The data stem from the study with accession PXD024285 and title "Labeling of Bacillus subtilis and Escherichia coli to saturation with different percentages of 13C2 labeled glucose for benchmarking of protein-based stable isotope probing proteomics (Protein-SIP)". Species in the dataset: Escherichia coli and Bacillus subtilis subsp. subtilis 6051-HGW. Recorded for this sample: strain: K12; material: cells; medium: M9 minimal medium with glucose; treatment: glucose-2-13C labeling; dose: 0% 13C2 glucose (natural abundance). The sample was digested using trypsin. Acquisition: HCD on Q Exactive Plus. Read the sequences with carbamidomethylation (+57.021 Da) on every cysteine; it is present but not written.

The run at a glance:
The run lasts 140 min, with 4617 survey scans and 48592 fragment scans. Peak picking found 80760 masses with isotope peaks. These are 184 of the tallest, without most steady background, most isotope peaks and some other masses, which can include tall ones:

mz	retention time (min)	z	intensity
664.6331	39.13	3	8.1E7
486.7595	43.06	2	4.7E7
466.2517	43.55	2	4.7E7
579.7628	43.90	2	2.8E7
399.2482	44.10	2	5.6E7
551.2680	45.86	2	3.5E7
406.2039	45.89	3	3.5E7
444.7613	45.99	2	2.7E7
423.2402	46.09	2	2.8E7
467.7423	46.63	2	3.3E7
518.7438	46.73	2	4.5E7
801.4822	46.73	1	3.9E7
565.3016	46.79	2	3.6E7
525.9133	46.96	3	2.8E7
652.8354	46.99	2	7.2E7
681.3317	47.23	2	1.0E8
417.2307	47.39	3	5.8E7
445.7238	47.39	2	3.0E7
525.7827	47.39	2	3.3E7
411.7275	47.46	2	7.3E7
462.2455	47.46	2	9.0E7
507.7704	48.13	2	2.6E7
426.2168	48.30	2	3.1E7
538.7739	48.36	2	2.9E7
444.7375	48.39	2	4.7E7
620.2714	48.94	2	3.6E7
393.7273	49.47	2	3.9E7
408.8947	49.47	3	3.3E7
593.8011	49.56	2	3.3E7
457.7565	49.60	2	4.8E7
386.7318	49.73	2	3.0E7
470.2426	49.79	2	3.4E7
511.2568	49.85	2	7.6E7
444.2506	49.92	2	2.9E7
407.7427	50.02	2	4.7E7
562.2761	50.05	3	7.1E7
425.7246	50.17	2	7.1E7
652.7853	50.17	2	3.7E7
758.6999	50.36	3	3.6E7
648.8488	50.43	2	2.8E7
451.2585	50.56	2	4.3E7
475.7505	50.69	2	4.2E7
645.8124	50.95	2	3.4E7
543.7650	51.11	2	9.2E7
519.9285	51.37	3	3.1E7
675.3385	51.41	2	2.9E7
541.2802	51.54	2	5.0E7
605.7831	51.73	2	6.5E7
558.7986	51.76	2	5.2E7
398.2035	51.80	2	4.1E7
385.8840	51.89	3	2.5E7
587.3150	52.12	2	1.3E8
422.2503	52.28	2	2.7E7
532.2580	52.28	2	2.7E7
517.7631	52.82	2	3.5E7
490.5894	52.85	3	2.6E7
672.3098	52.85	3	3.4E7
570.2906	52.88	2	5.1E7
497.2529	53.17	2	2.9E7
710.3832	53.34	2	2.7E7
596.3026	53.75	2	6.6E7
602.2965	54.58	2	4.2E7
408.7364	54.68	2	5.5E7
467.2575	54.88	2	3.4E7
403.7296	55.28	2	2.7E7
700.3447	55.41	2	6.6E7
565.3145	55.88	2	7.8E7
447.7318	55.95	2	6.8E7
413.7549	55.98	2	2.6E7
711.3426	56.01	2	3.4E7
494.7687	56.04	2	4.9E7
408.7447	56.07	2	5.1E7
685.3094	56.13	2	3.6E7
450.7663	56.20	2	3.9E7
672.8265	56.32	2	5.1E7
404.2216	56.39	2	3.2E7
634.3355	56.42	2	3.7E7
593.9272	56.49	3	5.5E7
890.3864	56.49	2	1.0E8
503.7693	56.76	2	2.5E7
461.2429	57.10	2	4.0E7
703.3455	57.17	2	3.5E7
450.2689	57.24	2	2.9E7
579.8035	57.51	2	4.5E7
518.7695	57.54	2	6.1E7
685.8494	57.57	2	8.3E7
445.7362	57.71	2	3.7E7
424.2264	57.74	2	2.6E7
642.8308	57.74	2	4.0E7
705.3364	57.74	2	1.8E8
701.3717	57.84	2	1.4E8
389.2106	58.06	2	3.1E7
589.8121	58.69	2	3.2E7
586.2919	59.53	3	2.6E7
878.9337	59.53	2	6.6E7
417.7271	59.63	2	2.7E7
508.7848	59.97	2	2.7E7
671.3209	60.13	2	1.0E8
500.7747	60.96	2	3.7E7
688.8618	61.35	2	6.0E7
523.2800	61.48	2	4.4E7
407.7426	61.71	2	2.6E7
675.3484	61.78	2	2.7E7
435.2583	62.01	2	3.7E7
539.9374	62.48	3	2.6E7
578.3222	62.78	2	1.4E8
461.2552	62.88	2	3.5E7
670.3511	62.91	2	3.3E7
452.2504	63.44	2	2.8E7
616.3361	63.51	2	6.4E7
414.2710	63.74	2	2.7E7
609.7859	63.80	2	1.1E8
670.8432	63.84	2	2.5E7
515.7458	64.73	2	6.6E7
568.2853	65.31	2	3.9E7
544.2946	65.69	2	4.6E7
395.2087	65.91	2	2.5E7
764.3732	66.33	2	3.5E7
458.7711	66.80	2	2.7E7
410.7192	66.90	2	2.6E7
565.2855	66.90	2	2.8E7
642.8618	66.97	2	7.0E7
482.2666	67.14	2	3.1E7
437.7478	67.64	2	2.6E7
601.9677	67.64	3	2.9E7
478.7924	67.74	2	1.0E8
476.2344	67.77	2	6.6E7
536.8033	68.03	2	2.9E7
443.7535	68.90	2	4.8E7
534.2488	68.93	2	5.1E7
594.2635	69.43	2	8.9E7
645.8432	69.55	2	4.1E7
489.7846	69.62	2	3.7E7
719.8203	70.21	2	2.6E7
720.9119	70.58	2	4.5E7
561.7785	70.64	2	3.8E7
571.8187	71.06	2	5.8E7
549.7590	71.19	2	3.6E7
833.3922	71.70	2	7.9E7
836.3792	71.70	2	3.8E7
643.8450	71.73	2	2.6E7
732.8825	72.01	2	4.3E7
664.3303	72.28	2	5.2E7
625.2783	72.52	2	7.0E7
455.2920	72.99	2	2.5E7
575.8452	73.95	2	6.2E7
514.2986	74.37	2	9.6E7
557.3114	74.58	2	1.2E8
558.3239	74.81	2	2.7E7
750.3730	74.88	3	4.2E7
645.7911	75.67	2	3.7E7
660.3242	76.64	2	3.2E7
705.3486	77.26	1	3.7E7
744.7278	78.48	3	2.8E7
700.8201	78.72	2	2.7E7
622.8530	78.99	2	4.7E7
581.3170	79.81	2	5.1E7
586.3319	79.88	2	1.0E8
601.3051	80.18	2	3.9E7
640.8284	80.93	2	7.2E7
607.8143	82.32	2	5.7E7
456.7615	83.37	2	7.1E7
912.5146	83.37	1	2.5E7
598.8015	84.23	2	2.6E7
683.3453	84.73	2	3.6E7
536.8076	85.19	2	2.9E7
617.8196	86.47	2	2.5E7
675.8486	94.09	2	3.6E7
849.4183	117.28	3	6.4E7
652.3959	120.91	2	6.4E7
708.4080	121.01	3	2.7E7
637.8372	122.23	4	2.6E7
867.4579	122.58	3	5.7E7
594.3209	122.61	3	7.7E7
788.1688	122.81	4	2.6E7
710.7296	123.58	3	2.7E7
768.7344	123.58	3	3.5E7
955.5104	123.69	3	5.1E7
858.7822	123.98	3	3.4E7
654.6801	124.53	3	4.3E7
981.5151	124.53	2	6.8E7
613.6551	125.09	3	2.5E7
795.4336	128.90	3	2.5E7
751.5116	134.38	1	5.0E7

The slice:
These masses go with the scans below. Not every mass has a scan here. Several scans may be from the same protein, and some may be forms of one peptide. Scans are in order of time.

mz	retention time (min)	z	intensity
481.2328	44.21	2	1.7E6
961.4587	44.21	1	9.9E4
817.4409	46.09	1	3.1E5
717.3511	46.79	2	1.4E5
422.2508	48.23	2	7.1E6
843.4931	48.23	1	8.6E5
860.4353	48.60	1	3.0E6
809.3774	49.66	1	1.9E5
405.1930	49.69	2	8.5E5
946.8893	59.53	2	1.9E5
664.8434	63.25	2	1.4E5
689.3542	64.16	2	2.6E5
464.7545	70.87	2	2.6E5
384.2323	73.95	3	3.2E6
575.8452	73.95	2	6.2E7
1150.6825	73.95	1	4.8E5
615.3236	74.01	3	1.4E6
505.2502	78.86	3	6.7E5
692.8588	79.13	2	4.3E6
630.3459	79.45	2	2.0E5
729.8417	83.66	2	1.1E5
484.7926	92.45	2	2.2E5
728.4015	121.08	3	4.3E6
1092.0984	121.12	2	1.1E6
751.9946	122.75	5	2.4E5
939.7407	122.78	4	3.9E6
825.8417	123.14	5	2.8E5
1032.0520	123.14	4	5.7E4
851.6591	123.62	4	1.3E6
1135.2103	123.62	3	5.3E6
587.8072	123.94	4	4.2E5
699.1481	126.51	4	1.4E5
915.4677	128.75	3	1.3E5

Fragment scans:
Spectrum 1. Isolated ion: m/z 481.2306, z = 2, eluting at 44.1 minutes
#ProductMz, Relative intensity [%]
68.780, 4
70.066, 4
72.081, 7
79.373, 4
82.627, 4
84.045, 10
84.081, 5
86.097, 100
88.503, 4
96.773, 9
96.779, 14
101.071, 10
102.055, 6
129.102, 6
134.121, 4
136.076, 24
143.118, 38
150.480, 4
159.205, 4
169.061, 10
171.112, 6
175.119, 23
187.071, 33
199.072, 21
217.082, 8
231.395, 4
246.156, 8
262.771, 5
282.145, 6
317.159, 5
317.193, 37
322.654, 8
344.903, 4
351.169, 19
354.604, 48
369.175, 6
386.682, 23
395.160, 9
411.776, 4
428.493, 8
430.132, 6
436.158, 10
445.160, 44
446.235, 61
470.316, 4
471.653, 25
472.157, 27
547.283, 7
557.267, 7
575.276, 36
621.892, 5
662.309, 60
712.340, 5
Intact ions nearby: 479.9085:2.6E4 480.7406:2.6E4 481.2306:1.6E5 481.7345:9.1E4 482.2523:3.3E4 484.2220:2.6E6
Identified fragments:
175.119,y1
246.156,y2
317.193,y3
446.235,y4
575.276,y5
662.309,y6
187.071,b2
557.267,y5-H2O
322.654,y6-H2O^2
169.061,b2-H2O
282.145,b3-H2O
369.175,b4-H2O
102.055,a1
143.118,internal GL-CO
171.112,internal GL
199.072,internal SE-H2O
217.082,internal SE
84.045,E-H2O immonium
86.097,L/I immonium
Shortlist:
1. EGLSEEAAR | 0.99
From: NAD-dependent malic enzyme (maeA, P26616)

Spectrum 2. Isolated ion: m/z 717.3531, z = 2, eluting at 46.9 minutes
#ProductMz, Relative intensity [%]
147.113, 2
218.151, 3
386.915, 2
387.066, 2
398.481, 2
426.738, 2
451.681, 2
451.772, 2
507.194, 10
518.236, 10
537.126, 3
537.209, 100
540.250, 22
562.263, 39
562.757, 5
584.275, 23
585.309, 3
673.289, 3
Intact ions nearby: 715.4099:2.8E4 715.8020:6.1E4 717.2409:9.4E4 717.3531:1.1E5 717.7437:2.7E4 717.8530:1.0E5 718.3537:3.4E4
Identified fragments: no ion series assigned
Shortlist: unidentified

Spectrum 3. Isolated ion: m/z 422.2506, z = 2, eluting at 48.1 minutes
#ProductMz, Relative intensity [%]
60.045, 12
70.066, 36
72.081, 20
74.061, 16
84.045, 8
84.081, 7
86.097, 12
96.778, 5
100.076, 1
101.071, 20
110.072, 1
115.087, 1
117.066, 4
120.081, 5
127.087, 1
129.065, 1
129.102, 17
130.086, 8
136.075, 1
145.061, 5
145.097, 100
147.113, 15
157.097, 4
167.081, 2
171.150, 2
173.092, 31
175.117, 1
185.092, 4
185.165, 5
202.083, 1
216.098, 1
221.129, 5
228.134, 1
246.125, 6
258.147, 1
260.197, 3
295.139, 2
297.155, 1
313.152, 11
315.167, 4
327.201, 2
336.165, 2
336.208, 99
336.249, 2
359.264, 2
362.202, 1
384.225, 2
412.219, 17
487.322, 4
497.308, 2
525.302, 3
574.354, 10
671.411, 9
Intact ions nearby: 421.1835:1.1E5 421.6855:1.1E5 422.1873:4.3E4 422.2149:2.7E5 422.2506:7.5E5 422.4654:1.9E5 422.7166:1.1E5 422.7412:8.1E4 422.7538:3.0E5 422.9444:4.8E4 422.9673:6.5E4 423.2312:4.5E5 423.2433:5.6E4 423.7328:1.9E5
Identified fragments:
147.113,y1
260.197,y2
359.264,y3
487.322,y4
574.354,y5
671.411,y6
336.208,y6^2
173.092,b2
129.102,y1-H2O
130.086,y1-NH3
327.201,y6-H2O^2
74.061,a1
145.097,a2
157.097,internal PS-CO
167.081,internal PS-H2O
185.092,internal PS
216.098,internal SQ
228.134,internal QV
295.139,internal PSQ-H2O
297.155,internal SQV-H2O
313.152,internal PSQ
315.167,internal SQV
412.219,internal PSQV
525.302,internal PSQVL
60.045,S immonium
70.066,P immonium
72.081,V immonium
84.045,Q-NH3 immonium
84.081,K-NH3 immonium
86.097,L/I immonium
101.071,Q immonium
Shortlist:
1. TAPSQVLK | 0.99
From: Dihydroorotase (pyrC, P05020)

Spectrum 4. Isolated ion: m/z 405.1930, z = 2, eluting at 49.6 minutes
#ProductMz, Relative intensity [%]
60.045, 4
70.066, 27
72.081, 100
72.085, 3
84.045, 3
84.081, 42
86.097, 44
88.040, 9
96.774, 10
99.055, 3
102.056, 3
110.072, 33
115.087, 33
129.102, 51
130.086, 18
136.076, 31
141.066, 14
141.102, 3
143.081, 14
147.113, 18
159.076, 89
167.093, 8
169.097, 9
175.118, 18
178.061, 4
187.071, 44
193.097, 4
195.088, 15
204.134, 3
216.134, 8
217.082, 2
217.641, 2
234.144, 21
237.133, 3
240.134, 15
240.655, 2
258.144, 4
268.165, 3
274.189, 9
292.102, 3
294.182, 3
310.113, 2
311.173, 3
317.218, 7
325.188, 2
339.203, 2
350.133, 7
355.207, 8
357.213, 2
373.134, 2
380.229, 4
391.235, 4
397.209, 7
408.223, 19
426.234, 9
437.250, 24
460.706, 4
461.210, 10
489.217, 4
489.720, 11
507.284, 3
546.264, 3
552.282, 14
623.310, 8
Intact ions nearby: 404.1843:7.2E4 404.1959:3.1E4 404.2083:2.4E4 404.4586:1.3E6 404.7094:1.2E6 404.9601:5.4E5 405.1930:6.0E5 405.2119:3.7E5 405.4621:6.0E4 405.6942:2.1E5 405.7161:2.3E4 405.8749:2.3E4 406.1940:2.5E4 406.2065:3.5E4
Identified fragments:
175.118,y1
274.189,y2
437.250,y3
552.282,y4
623.310,y5
187.071,b2
373.134,b4
88.040,a1
159.076,a2
350.133,internal ADY
72.081,V immonium
136.076,Y immonium
Shortlist:
1. DAADYVR | 0.99
From: Dihydroorotase (pyrC, P05020) (or a close relative)

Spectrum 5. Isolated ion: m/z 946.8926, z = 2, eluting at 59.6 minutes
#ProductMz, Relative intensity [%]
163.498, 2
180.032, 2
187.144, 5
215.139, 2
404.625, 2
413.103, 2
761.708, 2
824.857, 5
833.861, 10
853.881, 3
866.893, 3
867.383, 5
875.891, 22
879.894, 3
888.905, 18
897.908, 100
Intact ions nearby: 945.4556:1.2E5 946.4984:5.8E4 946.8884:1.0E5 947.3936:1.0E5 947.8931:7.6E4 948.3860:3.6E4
Identified fragments: no ion series assigned
Shortlist: unassigned

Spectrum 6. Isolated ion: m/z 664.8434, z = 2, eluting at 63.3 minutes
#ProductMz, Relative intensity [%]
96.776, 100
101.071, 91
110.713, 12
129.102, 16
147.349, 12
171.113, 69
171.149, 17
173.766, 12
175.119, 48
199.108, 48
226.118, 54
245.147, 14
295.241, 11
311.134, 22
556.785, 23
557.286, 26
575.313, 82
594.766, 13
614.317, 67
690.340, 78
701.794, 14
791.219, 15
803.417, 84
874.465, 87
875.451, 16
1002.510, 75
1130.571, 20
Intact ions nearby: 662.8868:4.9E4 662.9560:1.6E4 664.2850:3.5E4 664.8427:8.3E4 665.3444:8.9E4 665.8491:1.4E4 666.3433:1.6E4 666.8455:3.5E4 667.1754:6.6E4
Identified fragments:
175.119,y1
575.313,y5
690.340,y6
803.417,y7
874.465,y8
1002.510,y9
1130.571,y10
614.317,y11^2
199.108,b2
556.785,y10-H2O^2
557.286,y10-NH3^2
171.113,a2
226.118,internal PQ
101.071,Q immonium
Shortlist:
1. TPQQALDTAVER | 0.99
From: sn-glycerol-3-phosphate-binding periplasmic protein UgpB (ugpB, P0AG81)

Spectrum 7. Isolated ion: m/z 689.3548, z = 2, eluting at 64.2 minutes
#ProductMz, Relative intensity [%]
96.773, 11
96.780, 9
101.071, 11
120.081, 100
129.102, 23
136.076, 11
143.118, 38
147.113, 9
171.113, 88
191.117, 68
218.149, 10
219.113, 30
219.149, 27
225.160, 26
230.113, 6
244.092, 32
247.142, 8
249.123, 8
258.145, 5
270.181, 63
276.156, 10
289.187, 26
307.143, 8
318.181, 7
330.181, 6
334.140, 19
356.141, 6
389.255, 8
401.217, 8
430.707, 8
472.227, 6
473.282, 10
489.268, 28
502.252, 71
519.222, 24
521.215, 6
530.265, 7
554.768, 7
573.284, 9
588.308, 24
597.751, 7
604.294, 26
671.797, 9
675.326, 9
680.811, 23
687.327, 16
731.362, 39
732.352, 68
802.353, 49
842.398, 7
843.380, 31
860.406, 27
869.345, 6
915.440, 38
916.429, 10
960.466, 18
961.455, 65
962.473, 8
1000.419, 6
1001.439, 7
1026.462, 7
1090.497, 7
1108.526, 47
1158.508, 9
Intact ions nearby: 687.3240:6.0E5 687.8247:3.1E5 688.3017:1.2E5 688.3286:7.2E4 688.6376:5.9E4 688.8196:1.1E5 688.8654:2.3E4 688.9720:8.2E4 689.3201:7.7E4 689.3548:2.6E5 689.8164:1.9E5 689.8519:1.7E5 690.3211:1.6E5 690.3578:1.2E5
Identified fragments: no ion series assigned
Shortlist: unidentified

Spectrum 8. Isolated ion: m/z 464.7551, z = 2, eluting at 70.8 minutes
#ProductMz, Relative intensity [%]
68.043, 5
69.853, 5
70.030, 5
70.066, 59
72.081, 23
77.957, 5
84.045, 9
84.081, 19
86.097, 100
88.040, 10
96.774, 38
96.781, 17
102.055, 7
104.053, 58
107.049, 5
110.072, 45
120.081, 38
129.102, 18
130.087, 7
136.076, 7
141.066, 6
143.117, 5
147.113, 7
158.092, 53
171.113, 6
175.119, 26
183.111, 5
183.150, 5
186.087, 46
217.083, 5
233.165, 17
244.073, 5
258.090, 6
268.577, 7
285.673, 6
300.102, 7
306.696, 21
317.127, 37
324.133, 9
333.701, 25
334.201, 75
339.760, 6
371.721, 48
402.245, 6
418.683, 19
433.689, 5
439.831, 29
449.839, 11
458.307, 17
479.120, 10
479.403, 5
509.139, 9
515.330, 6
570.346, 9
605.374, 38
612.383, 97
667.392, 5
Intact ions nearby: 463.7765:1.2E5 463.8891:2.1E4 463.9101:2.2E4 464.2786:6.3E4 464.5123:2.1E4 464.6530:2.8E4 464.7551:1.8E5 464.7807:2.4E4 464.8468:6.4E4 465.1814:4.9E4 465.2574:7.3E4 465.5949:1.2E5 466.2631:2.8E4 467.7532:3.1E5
Identified fragments:
175.119,y1
402.245,y3
515.330,y4
612.383,y5
306.696,y5^2
186.087,b2
317.127,b3
300.102,b3-NH3
158.092,a2
70.066,P immonium
86.097,L/I immonium
104.053,M immonium
Shortlist:
1. NAMPLLNR | 0.98
From: NAD-dependent malic enzyme (maeA, P26616)

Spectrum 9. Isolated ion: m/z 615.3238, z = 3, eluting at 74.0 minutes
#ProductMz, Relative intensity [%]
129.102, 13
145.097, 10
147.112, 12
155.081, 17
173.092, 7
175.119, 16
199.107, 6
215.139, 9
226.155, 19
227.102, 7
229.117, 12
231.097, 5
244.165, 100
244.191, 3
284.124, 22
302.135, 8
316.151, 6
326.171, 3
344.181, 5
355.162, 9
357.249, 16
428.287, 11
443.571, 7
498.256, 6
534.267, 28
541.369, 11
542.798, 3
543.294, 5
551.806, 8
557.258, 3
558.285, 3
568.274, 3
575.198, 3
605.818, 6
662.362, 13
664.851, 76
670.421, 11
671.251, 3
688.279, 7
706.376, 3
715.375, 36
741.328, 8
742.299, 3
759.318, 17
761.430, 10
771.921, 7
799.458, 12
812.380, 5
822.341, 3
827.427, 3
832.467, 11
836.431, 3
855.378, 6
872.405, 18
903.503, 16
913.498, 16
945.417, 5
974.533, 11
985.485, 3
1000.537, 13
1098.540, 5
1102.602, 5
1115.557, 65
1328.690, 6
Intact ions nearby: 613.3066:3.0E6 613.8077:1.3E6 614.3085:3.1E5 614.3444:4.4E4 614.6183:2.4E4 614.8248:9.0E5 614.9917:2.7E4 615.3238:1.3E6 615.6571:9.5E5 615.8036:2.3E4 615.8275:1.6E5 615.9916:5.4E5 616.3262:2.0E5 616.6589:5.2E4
Identified fragments: no ion series assigned
Shortlist: no confident match

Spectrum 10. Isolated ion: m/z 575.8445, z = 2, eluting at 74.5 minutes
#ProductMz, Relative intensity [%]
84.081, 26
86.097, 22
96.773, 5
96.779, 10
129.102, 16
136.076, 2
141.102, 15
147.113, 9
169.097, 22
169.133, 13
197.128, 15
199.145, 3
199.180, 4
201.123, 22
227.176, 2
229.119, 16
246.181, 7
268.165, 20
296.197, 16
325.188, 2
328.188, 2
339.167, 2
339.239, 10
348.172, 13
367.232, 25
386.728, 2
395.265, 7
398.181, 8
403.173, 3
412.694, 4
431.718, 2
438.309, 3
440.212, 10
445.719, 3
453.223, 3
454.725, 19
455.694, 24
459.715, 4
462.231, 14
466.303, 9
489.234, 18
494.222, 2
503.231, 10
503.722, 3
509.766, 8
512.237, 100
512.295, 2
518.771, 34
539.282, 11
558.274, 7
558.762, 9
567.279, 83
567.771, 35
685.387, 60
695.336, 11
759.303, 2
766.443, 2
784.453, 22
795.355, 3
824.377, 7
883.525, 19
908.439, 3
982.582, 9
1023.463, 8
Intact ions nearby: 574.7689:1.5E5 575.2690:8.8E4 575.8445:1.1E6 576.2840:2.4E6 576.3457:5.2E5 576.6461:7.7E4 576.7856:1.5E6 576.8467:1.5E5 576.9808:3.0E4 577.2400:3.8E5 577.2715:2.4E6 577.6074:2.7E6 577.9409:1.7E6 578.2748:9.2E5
Identified fragments:
147.113,y1
246.181,y2
685.387,y7
784.453,y8
883.525,y9
169.097,b2
268.165,b3
367.232,b4
466.303,b5
129.102,y1-H2O
766.443,y8-H2O
141.102,a2
339.239,a4
438.309,a5
296.197,internal PVV
325.188,internal VPAG
395.265,internal PVVV
440.212,internal PAGVD
539.282,internal PAGVDV
84.081,K-NH3 immonium
Shortlist:
1. APVVVPAGVDVK | 0.99
From: Large ribosomal subunit protein uL6 (rplF, P0AG57)

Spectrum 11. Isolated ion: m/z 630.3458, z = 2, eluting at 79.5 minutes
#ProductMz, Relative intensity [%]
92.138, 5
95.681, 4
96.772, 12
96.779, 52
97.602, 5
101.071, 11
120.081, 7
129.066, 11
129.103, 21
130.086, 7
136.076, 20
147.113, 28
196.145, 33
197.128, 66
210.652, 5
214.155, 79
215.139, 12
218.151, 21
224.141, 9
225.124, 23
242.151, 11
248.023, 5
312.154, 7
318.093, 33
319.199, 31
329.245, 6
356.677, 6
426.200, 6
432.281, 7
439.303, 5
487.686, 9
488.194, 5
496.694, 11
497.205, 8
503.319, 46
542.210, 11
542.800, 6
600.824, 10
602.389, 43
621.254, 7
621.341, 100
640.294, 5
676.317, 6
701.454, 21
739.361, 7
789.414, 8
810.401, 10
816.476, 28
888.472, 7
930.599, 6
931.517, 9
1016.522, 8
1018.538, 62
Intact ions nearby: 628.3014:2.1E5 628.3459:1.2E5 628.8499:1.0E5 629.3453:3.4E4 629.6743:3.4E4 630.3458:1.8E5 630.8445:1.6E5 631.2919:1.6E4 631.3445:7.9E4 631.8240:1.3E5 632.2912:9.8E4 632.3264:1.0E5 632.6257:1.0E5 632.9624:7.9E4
Identified fragments:
147.113,y1
218.151,y2
319.199,y3
432.281,y4
503.319,y5
602.389,y6
701.454,y7
816.476,y8
931.517,y9
1018.538,y10
242.151,b2
129.103,y1-H2O
130.086,y1-NH3
224.141,b2-H2O
225.124,b2-NH3
312.154,b3-NH3
426.200,b4-H2O
542.210,b5-NH3
640.294,b6-H2O
739.361,b7-H2O
810.401,b8-H2O
101.071,a1
214.155,a2
621.341,precursor-H2O^2
197.128,internal LT-H2O
215.139,internal LT
318.093,internal SDD
Shortlist:
1. QISDDVVALTAK | 0.99
From: D-2-hydroxyglutarate dehydrogenase (ydiJ, P77748)

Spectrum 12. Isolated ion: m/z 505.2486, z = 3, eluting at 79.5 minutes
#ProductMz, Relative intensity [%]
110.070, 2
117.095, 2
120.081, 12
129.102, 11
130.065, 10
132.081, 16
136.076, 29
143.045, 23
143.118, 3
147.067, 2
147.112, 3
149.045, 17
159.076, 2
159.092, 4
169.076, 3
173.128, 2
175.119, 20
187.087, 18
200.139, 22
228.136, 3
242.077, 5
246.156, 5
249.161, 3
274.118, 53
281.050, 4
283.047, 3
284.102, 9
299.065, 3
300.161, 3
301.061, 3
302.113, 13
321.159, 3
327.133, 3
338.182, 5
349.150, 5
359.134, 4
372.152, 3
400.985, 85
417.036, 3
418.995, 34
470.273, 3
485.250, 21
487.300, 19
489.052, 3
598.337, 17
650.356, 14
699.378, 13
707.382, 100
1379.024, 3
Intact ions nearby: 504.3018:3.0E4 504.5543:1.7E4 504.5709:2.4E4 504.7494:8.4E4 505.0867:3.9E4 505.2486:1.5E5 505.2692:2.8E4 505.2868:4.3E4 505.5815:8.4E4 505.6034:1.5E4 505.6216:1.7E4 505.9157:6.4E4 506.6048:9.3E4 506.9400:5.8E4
Identified fragments:
175.119,y1
338.182,y2
485.250,y3
598.337,y4
699.378,y5
228.136,b2
321.159,y2-NH3
200.139,a2
120.081,F immonium
136.076,Y immonium
Shortlist:
1. NIQDTNETLFYR | 0.99
From: NAD-dependent malic enzyme (maeA, P26616)

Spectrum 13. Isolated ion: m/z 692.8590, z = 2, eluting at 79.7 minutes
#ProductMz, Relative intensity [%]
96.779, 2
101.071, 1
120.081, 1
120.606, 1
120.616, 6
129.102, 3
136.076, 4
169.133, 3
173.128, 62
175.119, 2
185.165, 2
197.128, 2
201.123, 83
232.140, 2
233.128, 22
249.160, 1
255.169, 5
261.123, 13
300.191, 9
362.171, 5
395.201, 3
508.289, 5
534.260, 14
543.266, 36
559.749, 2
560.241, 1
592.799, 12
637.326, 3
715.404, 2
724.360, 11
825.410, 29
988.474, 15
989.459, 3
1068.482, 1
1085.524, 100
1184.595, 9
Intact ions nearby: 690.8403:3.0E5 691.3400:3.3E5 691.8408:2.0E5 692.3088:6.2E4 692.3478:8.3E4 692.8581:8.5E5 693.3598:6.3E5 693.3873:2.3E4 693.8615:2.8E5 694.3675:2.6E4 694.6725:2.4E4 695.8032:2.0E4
Identified fragments:
175.119,y1
232.140,y2
395.201,y3
508.289,y4
637.326,y5
724.360,y6
825.410,y7
988.474,y8
1085.524,y9
543.266,y9^2
1184.595,y10
592.799,y10^2
201.123,b2
300.191,b3
534.260,y9-H2O^2
173.128,a2
169.133,internal VP-CO
197.128,internal VP
233.128,internal PY-CO
261.123,internal PY
362.171,internal PYT
136.076,Y immonium
Shortlist:
1. TVVPYTSEIYGR | 0.99
From: Dihydroorotase (pyrC, P05020)

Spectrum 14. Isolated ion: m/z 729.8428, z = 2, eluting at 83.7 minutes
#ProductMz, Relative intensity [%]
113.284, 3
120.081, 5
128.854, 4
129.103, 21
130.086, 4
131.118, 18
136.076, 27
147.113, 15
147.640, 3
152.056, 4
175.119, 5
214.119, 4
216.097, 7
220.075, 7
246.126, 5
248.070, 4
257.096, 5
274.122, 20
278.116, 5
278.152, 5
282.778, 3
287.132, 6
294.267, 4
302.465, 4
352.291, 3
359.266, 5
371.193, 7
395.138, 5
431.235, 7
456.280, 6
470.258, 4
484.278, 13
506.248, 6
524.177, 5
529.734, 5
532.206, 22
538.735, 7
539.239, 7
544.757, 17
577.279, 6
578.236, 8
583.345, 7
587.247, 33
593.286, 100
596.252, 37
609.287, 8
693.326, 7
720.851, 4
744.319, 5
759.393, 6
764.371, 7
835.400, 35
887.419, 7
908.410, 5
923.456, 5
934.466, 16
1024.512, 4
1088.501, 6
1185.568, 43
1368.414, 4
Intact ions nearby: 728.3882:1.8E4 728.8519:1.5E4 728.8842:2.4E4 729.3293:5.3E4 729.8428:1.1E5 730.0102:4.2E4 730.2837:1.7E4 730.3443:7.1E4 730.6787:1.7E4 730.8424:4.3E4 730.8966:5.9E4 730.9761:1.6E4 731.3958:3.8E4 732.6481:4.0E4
Identified fragments:
147.113,y1
278.152,y2
506.248,y4
577.279,y5
1088.501,y10
544.757,y10^2
1185.568,y11
593.286,y11^2
274.122,b2
129.103,y1-H2O
130.086,y1-NH3
246.126,a2
720.851,precursor-H2O^2
609.287,internal PPEGLD
Shortlist:
1. ICPPEGLDAPMMK | 0.99
From: D-2-hydroxyglutarate dehydrogenase (ydiJ, P77748)

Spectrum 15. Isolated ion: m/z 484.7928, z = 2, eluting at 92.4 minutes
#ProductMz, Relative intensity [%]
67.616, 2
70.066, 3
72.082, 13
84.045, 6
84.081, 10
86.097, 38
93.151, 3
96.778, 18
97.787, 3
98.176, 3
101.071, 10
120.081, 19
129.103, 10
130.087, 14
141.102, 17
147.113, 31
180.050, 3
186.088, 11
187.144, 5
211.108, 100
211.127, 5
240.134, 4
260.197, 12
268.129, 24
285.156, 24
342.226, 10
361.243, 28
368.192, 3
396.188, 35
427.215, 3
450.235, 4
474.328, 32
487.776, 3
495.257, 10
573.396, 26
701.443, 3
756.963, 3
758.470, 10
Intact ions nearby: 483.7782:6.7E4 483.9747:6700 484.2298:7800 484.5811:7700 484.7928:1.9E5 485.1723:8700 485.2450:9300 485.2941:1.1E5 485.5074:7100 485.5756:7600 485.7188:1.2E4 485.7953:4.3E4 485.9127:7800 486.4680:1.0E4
Identified fragments:
147.113,y1
260.197,y2
361.243,y3
474.328,y4
573.396,y5
758.470,y7
211.108,b2
268.129,b3
396.188,b4
495.257,b5
129.103,y1-H2O
130.087,y1-NH3
342.226,y6-H2O^2
240.134,a3
368.192,a4
186.088,internal GQ
285.156,internal GQV
72.082,V immonium
84.045,Q-NH3 immonium
84.081,K-NH3 immonium
86.097,L/I immonium
101.071,Q immonium
Shortlist:
1. IN[-17.0265]GQVITIK | 0.75
2. something unlisted | 0.25
From: Large ribosomal subunit protein uL6 (rplF, P0AG57), if the peptide is right

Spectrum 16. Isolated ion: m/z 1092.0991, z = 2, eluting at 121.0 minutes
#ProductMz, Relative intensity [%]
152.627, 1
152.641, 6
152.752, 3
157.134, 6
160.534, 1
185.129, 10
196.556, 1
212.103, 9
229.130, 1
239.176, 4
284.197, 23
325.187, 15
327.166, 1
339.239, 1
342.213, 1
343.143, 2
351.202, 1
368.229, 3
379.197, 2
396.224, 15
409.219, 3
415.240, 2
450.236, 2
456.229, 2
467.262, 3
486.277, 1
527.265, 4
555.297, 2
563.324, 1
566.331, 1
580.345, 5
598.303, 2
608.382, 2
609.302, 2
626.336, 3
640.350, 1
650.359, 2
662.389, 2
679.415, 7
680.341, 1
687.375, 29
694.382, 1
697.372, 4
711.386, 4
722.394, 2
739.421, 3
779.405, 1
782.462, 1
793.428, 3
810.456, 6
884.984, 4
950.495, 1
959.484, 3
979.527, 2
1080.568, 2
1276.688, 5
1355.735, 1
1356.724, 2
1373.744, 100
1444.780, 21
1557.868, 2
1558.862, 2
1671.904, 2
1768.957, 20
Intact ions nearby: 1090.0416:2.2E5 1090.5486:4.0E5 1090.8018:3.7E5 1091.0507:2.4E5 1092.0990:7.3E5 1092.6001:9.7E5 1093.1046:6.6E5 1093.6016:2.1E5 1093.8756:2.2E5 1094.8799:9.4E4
Identified fragments:
409.219,y3
650.359,y6
779.405,y7
979.527,y9
1080.568,y10
1276.688,y12
1373.744,y13
687.375,y13^2
1444.780,y14
1557.868,y15
1671.904,y16
1768.957,y17
884.984,y17^2
950.495,y18^2
185.129,b2
284.197,b3
415.240,b4
626.336,b6
739.421,b7
810.456,b8
1355.735,y13-H2O
1356.724,y13-NH3
609.302,b6-NH3
722.394,b7-NH3
793.428,b8-NH3
157.134,a2
782.462,a8
212.103,internal PN
325.187,internal PNL
343.143,internal MPN
396.224,internal PNLA
456.229,internal MPNL
1558.862,y15 13C
Shortlist:
1. AIVMPNLAPPVTTVEAAVAYR | 0.99
From: Dihydroorotase (pyrC, P05020)

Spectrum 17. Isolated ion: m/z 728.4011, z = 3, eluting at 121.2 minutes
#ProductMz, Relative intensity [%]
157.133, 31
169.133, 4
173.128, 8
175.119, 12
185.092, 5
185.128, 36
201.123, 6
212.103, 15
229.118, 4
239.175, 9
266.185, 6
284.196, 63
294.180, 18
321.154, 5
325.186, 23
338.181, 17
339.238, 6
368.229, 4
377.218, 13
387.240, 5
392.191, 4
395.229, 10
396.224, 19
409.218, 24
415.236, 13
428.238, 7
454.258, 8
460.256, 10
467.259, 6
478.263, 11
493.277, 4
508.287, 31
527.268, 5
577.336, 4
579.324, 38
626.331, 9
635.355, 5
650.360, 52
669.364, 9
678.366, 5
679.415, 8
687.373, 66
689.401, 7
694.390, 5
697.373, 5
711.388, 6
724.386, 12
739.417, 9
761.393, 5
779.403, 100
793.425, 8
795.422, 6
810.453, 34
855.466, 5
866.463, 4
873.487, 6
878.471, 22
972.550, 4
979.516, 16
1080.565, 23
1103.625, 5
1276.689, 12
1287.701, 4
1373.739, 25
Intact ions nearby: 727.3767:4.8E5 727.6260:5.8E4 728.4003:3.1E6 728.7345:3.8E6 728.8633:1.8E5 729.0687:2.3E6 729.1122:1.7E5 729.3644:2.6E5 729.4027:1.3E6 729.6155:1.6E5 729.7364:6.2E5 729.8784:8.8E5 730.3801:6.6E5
Same neutral mass as scan 16, at another charge and at about the same time. The peaks in common include that scan's y3, y6, y7, y9, y10, y12, y13 and y13^2.
Identified fragments:
175.119,y1
338.181,y2
409.218,y3
508.287,y4
579.324,y5
650.360,y6
779.403,y7
878.471,y8
979.516,y9
1080.565,y10
1276.689,y12
1373.739,y13
687.373,y13^2
185.128,b2
284.196,b3
415.236,b4
626.331,b6
739.417,b7
810.453,b8
1103.625,b11
321.154,y2-NH3
392.191,y3-NH3
761.393,y7-H2O
678.366,y13-H2O^2
266.185,b3-H2O
793.425,b8-NH3
1287.701,b13-H2O
157.133,a2
387.240,a4
173.128,internal VT-CO
201.123,internal VT
212.103,internal PN
229.118,internal VE
294.180,internal PPV
325.186,internal PNL
395.229,internal PPVT
396.224,internal PNLA
493.277,internal PNLAP
Shortlist:
1. AIVMPNLAPPVTTVEAAVAYR | 0.99
From: Dihydroorotase (pyrC, P05020)

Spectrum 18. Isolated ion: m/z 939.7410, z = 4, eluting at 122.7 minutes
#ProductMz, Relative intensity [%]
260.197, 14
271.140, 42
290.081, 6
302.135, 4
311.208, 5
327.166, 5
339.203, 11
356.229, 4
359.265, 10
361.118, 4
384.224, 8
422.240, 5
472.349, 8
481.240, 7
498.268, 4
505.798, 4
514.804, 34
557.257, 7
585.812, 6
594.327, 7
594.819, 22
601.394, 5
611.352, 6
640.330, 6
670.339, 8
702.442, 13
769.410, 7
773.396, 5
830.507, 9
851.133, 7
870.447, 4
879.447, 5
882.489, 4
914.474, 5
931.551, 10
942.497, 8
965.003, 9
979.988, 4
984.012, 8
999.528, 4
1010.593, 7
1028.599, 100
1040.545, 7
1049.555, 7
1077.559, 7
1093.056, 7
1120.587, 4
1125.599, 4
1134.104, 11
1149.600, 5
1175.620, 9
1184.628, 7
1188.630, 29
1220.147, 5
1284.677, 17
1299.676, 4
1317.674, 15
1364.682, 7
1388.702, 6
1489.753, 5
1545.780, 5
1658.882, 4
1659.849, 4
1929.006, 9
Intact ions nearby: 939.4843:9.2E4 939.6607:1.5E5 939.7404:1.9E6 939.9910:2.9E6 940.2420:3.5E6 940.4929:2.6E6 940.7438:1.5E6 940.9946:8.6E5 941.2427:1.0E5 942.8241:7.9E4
Identified fragments:
260.197,y2
359.265,y3
472.349,y4
601.394,y5
702.442,y6
830.507,y7
931.551,y8
1028.599,y9
514.804,y9^2
1188.630,y10
594.819,y10^2
1317.674,y11
1388.702,y12
1489.753,y13
1659.849,y15
914.474,y17^2
271.140,b3
384.224,b4
498.268,b5
611.352,b6
1929.006,b18
965.003,b18^2
1077.559,b21^2
1134.104,b22^2
1184.628,b23^2
1220.147,b24^2
1284.677,b25^2
1364.682,b26^2
1010.593,y9-H2O
505.798,y9-H2O^2
585.812,y10-H2O^2
1299.676,y11-H2O
481.240,b5-NH3
594.327,b6-NH3
1040.545,b20-NH3^2
1125.599,b22-NH3^2
1175.620,b23-H2O^2
356.229,a4
290.081,internal EC
302.135,internal TAE
327.166,internal PTQ
339.203,internal QLP
361.118,internal AEC
557.257,internal PTQTE
670.339,internal PTQTEI
Shortlist:
1. GNVINLSLGFSHPVDHQLPAGITAECPTQTEIVLK | 0.99
From: Large ribosomal subunit protein uL6 (rplF, P0AG57)

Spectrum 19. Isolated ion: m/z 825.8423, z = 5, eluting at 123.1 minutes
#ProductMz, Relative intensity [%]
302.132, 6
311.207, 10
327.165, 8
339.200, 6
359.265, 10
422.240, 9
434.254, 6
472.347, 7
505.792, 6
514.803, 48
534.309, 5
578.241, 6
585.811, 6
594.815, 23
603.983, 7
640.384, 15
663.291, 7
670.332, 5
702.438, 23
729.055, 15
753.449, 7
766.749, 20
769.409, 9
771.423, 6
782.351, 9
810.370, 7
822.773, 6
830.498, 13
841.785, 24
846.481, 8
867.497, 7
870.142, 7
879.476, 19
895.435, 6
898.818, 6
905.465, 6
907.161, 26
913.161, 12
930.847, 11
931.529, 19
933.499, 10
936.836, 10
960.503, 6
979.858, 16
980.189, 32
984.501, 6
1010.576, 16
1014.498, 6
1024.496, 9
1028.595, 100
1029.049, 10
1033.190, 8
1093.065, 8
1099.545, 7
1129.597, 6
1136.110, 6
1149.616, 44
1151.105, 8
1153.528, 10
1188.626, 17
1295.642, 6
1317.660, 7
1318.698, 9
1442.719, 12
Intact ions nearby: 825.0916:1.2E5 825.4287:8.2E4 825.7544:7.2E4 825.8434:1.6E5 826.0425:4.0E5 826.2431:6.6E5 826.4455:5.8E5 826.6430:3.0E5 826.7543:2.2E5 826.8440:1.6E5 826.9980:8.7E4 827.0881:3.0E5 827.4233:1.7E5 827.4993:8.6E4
Compared with scan 18, this peptide measures about 369.24 Da heavier. Recurring here: that scan's y4, y6, y7, y9, y9^2, y10, y10^2 and y11. Moved by the same mass, divided by the ion's charge: scan 18's b3 to 640.384 (b7 here), b4 to 753.449 (b8 here), b5 to 867.497 (b9 here), b18^2 to 1149.616 (b22^2 here), b22^2 to 1318.698 (b26^2 here).
Identified fragments:
359.265,y3
472.347,y4
702.438,y6
830.498,y7
931.529,y8
1028.595,y9
514.803,y9^2
1188.626,y10
594.815,y10^2
1317.660,y11
640.384,b7
753.449,b8
867.497,b9
434.254,b9^2
534.309,b11^2
960.503,b19^2
1029.049,b20^2
1093.065,b21^2
729.055,b21^3
1149.616,b22^2
766.749,b22^3
822.773,b24^3
841.785,b25^3
1318.698,b26^2
879.476,b26^3
913.161,b27^3
936.836,b28^3
979.858,b29^3
1033.190,b30^3
1010.576,y9-H2O
505.792,y9-H2O^2
585.811,y10-H2O^2
905.465,y17-H2O^2
302.132,internal TAE
327.165,internal PTQ
339.200,internal QLP
980.189,b29^3 13C
Shortlist:
1. AAVKGNVINLSLGFSHPVDHQLPAGITAECPTQTEIVLK | 0.99
From: Large ribosomal subunit protein uL6 (rplF, P0AG57)

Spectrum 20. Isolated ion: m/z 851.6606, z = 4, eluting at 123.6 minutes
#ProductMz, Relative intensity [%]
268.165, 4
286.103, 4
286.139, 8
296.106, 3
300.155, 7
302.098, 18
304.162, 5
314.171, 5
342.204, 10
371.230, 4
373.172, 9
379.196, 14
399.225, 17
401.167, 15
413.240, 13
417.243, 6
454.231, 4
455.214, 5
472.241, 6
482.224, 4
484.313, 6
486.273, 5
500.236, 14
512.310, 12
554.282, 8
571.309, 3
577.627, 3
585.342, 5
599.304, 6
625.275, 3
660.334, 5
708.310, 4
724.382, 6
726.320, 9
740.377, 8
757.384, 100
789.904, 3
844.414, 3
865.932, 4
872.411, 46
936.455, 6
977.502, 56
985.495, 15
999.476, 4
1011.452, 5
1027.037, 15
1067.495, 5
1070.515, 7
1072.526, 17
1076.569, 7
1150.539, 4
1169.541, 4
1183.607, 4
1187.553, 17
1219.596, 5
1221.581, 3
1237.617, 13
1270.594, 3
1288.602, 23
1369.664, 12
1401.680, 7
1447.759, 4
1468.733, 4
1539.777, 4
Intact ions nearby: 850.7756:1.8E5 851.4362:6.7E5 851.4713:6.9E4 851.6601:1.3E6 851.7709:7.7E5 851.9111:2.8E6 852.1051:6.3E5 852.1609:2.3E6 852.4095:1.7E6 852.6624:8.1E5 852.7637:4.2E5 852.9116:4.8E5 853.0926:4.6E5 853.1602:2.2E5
Identified fragments:
304.162,y2
417.243,y3
660.334,y5
757.384,y6
379.196,y6^2
872.411,y7
985.495,y8
1072.526,y9
1187.553,y10
1288.602,y11
1401.680,y12
342.204,b3
413.240,b4
512.310,b5
1237.617,b12
1447.759,b14
724.382,b14^2
789.904,b15^2
1169.541,y10-H2O
1270.594,y11-H2O
484.313,a5
268.165,internal AVP
286.139,internal DAV
300.155,internal LDA
399.225,internal LDAV
454.231,internal PNEL
625.275,internal PAGHDF
Shortlist:
1. ILDAVPAGHDFTPLMTCYLTDSLDPNELER | 0.99
From: Dihydroorotase (pyrC, P05020)

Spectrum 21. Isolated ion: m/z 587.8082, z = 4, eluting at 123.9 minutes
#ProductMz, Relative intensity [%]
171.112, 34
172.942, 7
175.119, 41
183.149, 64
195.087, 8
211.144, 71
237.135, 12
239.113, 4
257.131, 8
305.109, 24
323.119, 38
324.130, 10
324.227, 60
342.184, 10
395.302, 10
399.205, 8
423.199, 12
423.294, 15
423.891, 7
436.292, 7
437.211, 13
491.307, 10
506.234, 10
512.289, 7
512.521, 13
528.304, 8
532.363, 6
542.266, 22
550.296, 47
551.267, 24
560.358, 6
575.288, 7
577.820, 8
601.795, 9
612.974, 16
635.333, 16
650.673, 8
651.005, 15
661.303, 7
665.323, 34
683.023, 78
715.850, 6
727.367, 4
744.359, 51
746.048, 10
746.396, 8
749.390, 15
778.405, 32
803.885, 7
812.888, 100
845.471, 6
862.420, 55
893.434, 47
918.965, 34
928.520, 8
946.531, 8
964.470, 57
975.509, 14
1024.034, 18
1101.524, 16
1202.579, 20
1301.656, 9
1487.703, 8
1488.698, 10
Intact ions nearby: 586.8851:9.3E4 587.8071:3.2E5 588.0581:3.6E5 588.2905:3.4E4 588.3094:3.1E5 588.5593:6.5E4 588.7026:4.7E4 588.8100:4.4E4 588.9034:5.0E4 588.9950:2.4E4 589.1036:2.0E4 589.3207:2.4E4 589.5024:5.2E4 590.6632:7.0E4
Identified fragments:
175.119,y1
437.211,y3
550.296,y4
665.323,y5
778.405,y6
893.434,y7
964.470,y8
1101.524,y9
551.267,y9^2
1202.579,y10
601.795,y10^2
1301.656,y11
715.850,y12^2
1487.703,y13
744.359,y13^2
812.888,y14^2
542.266,y14^3
862.420,y15^2
575.288,y15^3
918.965,y16^2
612.974,y16^3
975.509,y17^2
650.673,y17^3
1024.034,y18^2
683.023,y18^3
512.521,y18^4
171.112,b2
399.205,b4
512.289,b5
803.885,y14-H2O^2
183.149,internal PL-CO
195.087,internal HG
211.144,internal PL
237.135,internal VH
239.113,internal TH
324.130,internal HGE
324.227,internal PLL
342.184,internal MPL
423.199,internal VHGE
423.294,internal PLLV
560.358,internal PLLVH
651.005,y17^3 13C
1488.698,y13 13C
Shortlist:
1. IGMPLLVHGEVTHADIDIFDR | 0.99
From: Dihydroorotase (pyrC, P05020)

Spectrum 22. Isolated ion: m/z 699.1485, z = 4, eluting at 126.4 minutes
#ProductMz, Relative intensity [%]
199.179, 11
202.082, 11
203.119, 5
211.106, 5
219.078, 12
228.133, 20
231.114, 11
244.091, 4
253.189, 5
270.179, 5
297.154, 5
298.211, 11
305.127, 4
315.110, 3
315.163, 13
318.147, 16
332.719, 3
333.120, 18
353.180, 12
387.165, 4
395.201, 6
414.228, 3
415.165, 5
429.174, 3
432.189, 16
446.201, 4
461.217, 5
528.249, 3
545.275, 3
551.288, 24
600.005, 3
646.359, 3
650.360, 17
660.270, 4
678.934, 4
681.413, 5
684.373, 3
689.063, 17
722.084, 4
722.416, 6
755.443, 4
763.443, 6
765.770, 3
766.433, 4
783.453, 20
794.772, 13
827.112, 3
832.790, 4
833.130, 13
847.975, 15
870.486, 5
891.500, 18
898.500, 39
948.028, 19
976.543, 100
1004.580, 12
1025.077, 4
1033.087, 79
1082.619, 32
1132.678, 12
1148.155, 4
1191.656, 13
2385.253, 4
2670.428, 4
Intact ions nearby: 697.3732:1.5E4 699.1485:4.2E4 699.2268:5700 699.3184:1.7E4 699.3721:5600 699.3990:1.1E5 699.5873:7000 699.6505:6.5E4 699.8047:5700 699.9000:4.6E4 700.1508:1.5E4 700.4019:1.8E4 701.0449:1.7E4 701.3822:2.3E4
Identified fragments:
395.201,y3
551.288,y5
650.360,y6
763.443,y7
891.500,y8
1004.580,y9
1132.678,y10
681.413,y12^2
783.453,y14^2
847.975,y15^2
898.500,y16^2
948.028,y17^2
976.543,y18^2
1033.087,y19^2
689.063,y19^3
1082.619,y20^2
722.084,y20^3
1148.155,y21^2
765.770,y21^3
1191.656,y22^2
794.772,y22^3
832.790,y23^3
870.486,y24^3
298.211,b3
202.082,internal NS
203.119,internal MV-CO
219.078,internal SM
228.133,internal LN
231.114,internal MV
270.179,internal VIG
297.154,internal LNS-H2O
315.110,internal NSM-H2O
315.163,internal LNS
318.147,internal SMV
333.120,internal NSM
432.189,internal NSMV
722.416,y20^3 13C
Shortlist:
1. ALLNSMVIGVTEGFTKKLQLVGVGYR | 0.99
From: Large ribosomal subunit protein uL6 (rplF, P0AG57)

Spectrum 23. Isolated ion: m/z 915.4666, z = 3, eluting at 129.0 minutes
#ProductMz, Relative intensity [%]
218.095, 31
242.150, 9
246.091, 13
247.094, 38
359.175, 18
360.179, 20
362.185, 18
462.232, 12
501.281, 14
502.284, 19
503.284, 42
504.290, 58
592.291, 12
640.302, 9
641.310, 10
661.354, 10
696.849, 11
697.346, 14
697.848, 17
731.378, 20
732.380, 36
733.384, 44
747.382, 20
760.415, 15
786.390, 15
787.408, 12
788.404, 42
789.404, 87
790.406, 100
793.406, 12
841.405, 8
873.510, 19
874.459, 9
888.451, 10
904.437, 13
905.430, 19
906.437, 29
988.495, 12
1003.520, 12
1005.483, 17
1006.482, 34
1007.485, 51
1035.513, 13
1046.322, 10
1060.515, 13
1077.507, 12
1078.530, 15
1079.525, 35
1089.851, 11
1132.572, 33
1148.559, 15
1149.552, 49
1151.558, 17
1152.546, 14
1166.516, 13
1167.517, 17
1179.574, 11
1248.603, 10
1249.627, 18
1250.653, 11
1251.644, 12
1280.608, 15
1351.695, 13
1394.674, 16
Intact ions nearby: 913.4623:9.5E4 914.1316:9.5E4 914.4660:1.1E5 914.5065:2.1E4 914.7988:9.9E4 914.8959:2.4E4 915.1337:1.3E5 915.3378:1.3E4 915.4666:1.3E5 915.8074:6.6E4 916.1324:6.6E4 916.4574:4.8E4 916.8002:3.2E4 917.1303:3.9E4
Identified fragments: no ion series assigned
Shortlist: no confident match

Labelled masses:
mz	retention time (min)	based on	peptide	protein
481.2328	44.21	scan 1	EGLSEEAAR	maeA
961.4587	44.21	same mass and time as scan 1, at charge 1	EGLSEEAAR	maeA
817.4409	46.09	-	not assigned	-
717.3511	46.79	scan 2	not assigned	-
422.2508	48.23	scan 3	TAPSQVLK	pyrC
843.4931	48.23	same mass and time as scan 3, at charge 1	TAPSQVLK	pyrC
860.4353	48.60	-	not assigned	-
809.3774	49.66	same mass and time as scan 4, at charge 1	DAADYVR	pyrC (or a close relative)
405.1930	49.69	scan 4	DAADYVR	pyrC (or a close relative)
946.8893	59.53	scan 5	not assigned	-
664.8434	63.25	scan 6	TPQQALDTAVER	ugpB
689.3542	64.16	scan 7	not assigned	-
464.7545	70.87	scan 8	NAMPLLNR	maeA
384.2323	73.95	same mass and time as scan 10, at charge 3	APVVVPAGVDVK	rplF
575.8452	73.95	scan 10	APVVVPAGVDVK	rplF
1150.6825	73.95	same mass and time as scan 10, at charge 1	APVVVPAGVDVK	rplF
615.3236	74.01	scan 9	not assigned	-
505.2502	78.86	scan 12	NIQDTNETLFYR	maeA
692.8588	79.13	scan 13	TVVPYTSEIYGR	pyrC
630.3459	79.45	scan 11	QISDDVVALTAK	ydiJ
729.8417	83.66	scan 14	ICPPEGLDAPMMK	ydiJ
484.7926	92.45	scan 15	IN[-17.0265]GQVITIK (uncertain)	rplF, if the peptide is right
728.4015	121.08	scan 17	AIVMPNLAPPVTTVEAAVAYR	pyrC
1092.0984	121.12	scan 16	AIVMPNLAPPVTTVEAAVAYR	pyrC
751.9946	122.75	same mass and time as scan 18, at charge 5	GNVINLSLGFSHPVDHQLPAGITAECPTQTEIVLK	rplF
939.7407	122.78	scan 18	GNVINLSLGFSHPVDHQLPAGITAECPTQTEIVLK	rplF
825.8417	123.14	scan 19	AAVKGNVINLSLGFSHPVDHQLPAGITAECPTQTEIVLK	rplF
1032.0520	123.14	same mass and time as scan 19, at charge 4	AAVKGNVINLSLGFSHPVDHQLPAGITAECPTQTEIVLK	rplF
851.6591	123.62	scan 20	ILDAVPAGHDFTPLMTCYLTDSLDPNELER	pyrC
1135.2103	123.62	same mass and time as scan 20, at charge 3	ILDAVPAGHDFTPLMTCYLTDSLDPNELER	pyrC
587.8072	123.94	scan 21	IGMPLLVHGEVTHADIDIFDR	pyrC
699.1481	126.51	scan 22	ALLNSMVIGVTEGFTKKLQLVGVGYR	rplF
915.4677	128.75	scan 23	not assigned	-

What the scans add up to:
- Scans 1, 8 and 12: 3 peptides of NAD-dependent malic enzyme (maeA, P26616). These scans cover residues 79-90, 252-259 and 321-329 of its 565 residues.
- Scans 3, 4, 13, 16, 17, 20 and 21: 6 peptides of Dihydroorotase (pyrC, P05020). These scans cover residues 2-9, 28-60, 63-92, 133-153 and 183-189 of its 348 residues. 1 of the peptides could also come from a close relative.
- Scans 10, 18, 19 and 22: 4 peptides of Large ribosomal subunit protein uL6 (rplF, P0AG57). These scans cover residues 7-18 and 70-134 of its 177 residues. Scan 15 may belong here too.
- Scans 11 and 14: 2 peptides of D-2-hydroxyglutarate dehydrogenase (ydiJ, P77748). These scans cover residues 480-491 and 539-551 of its 1018 residues.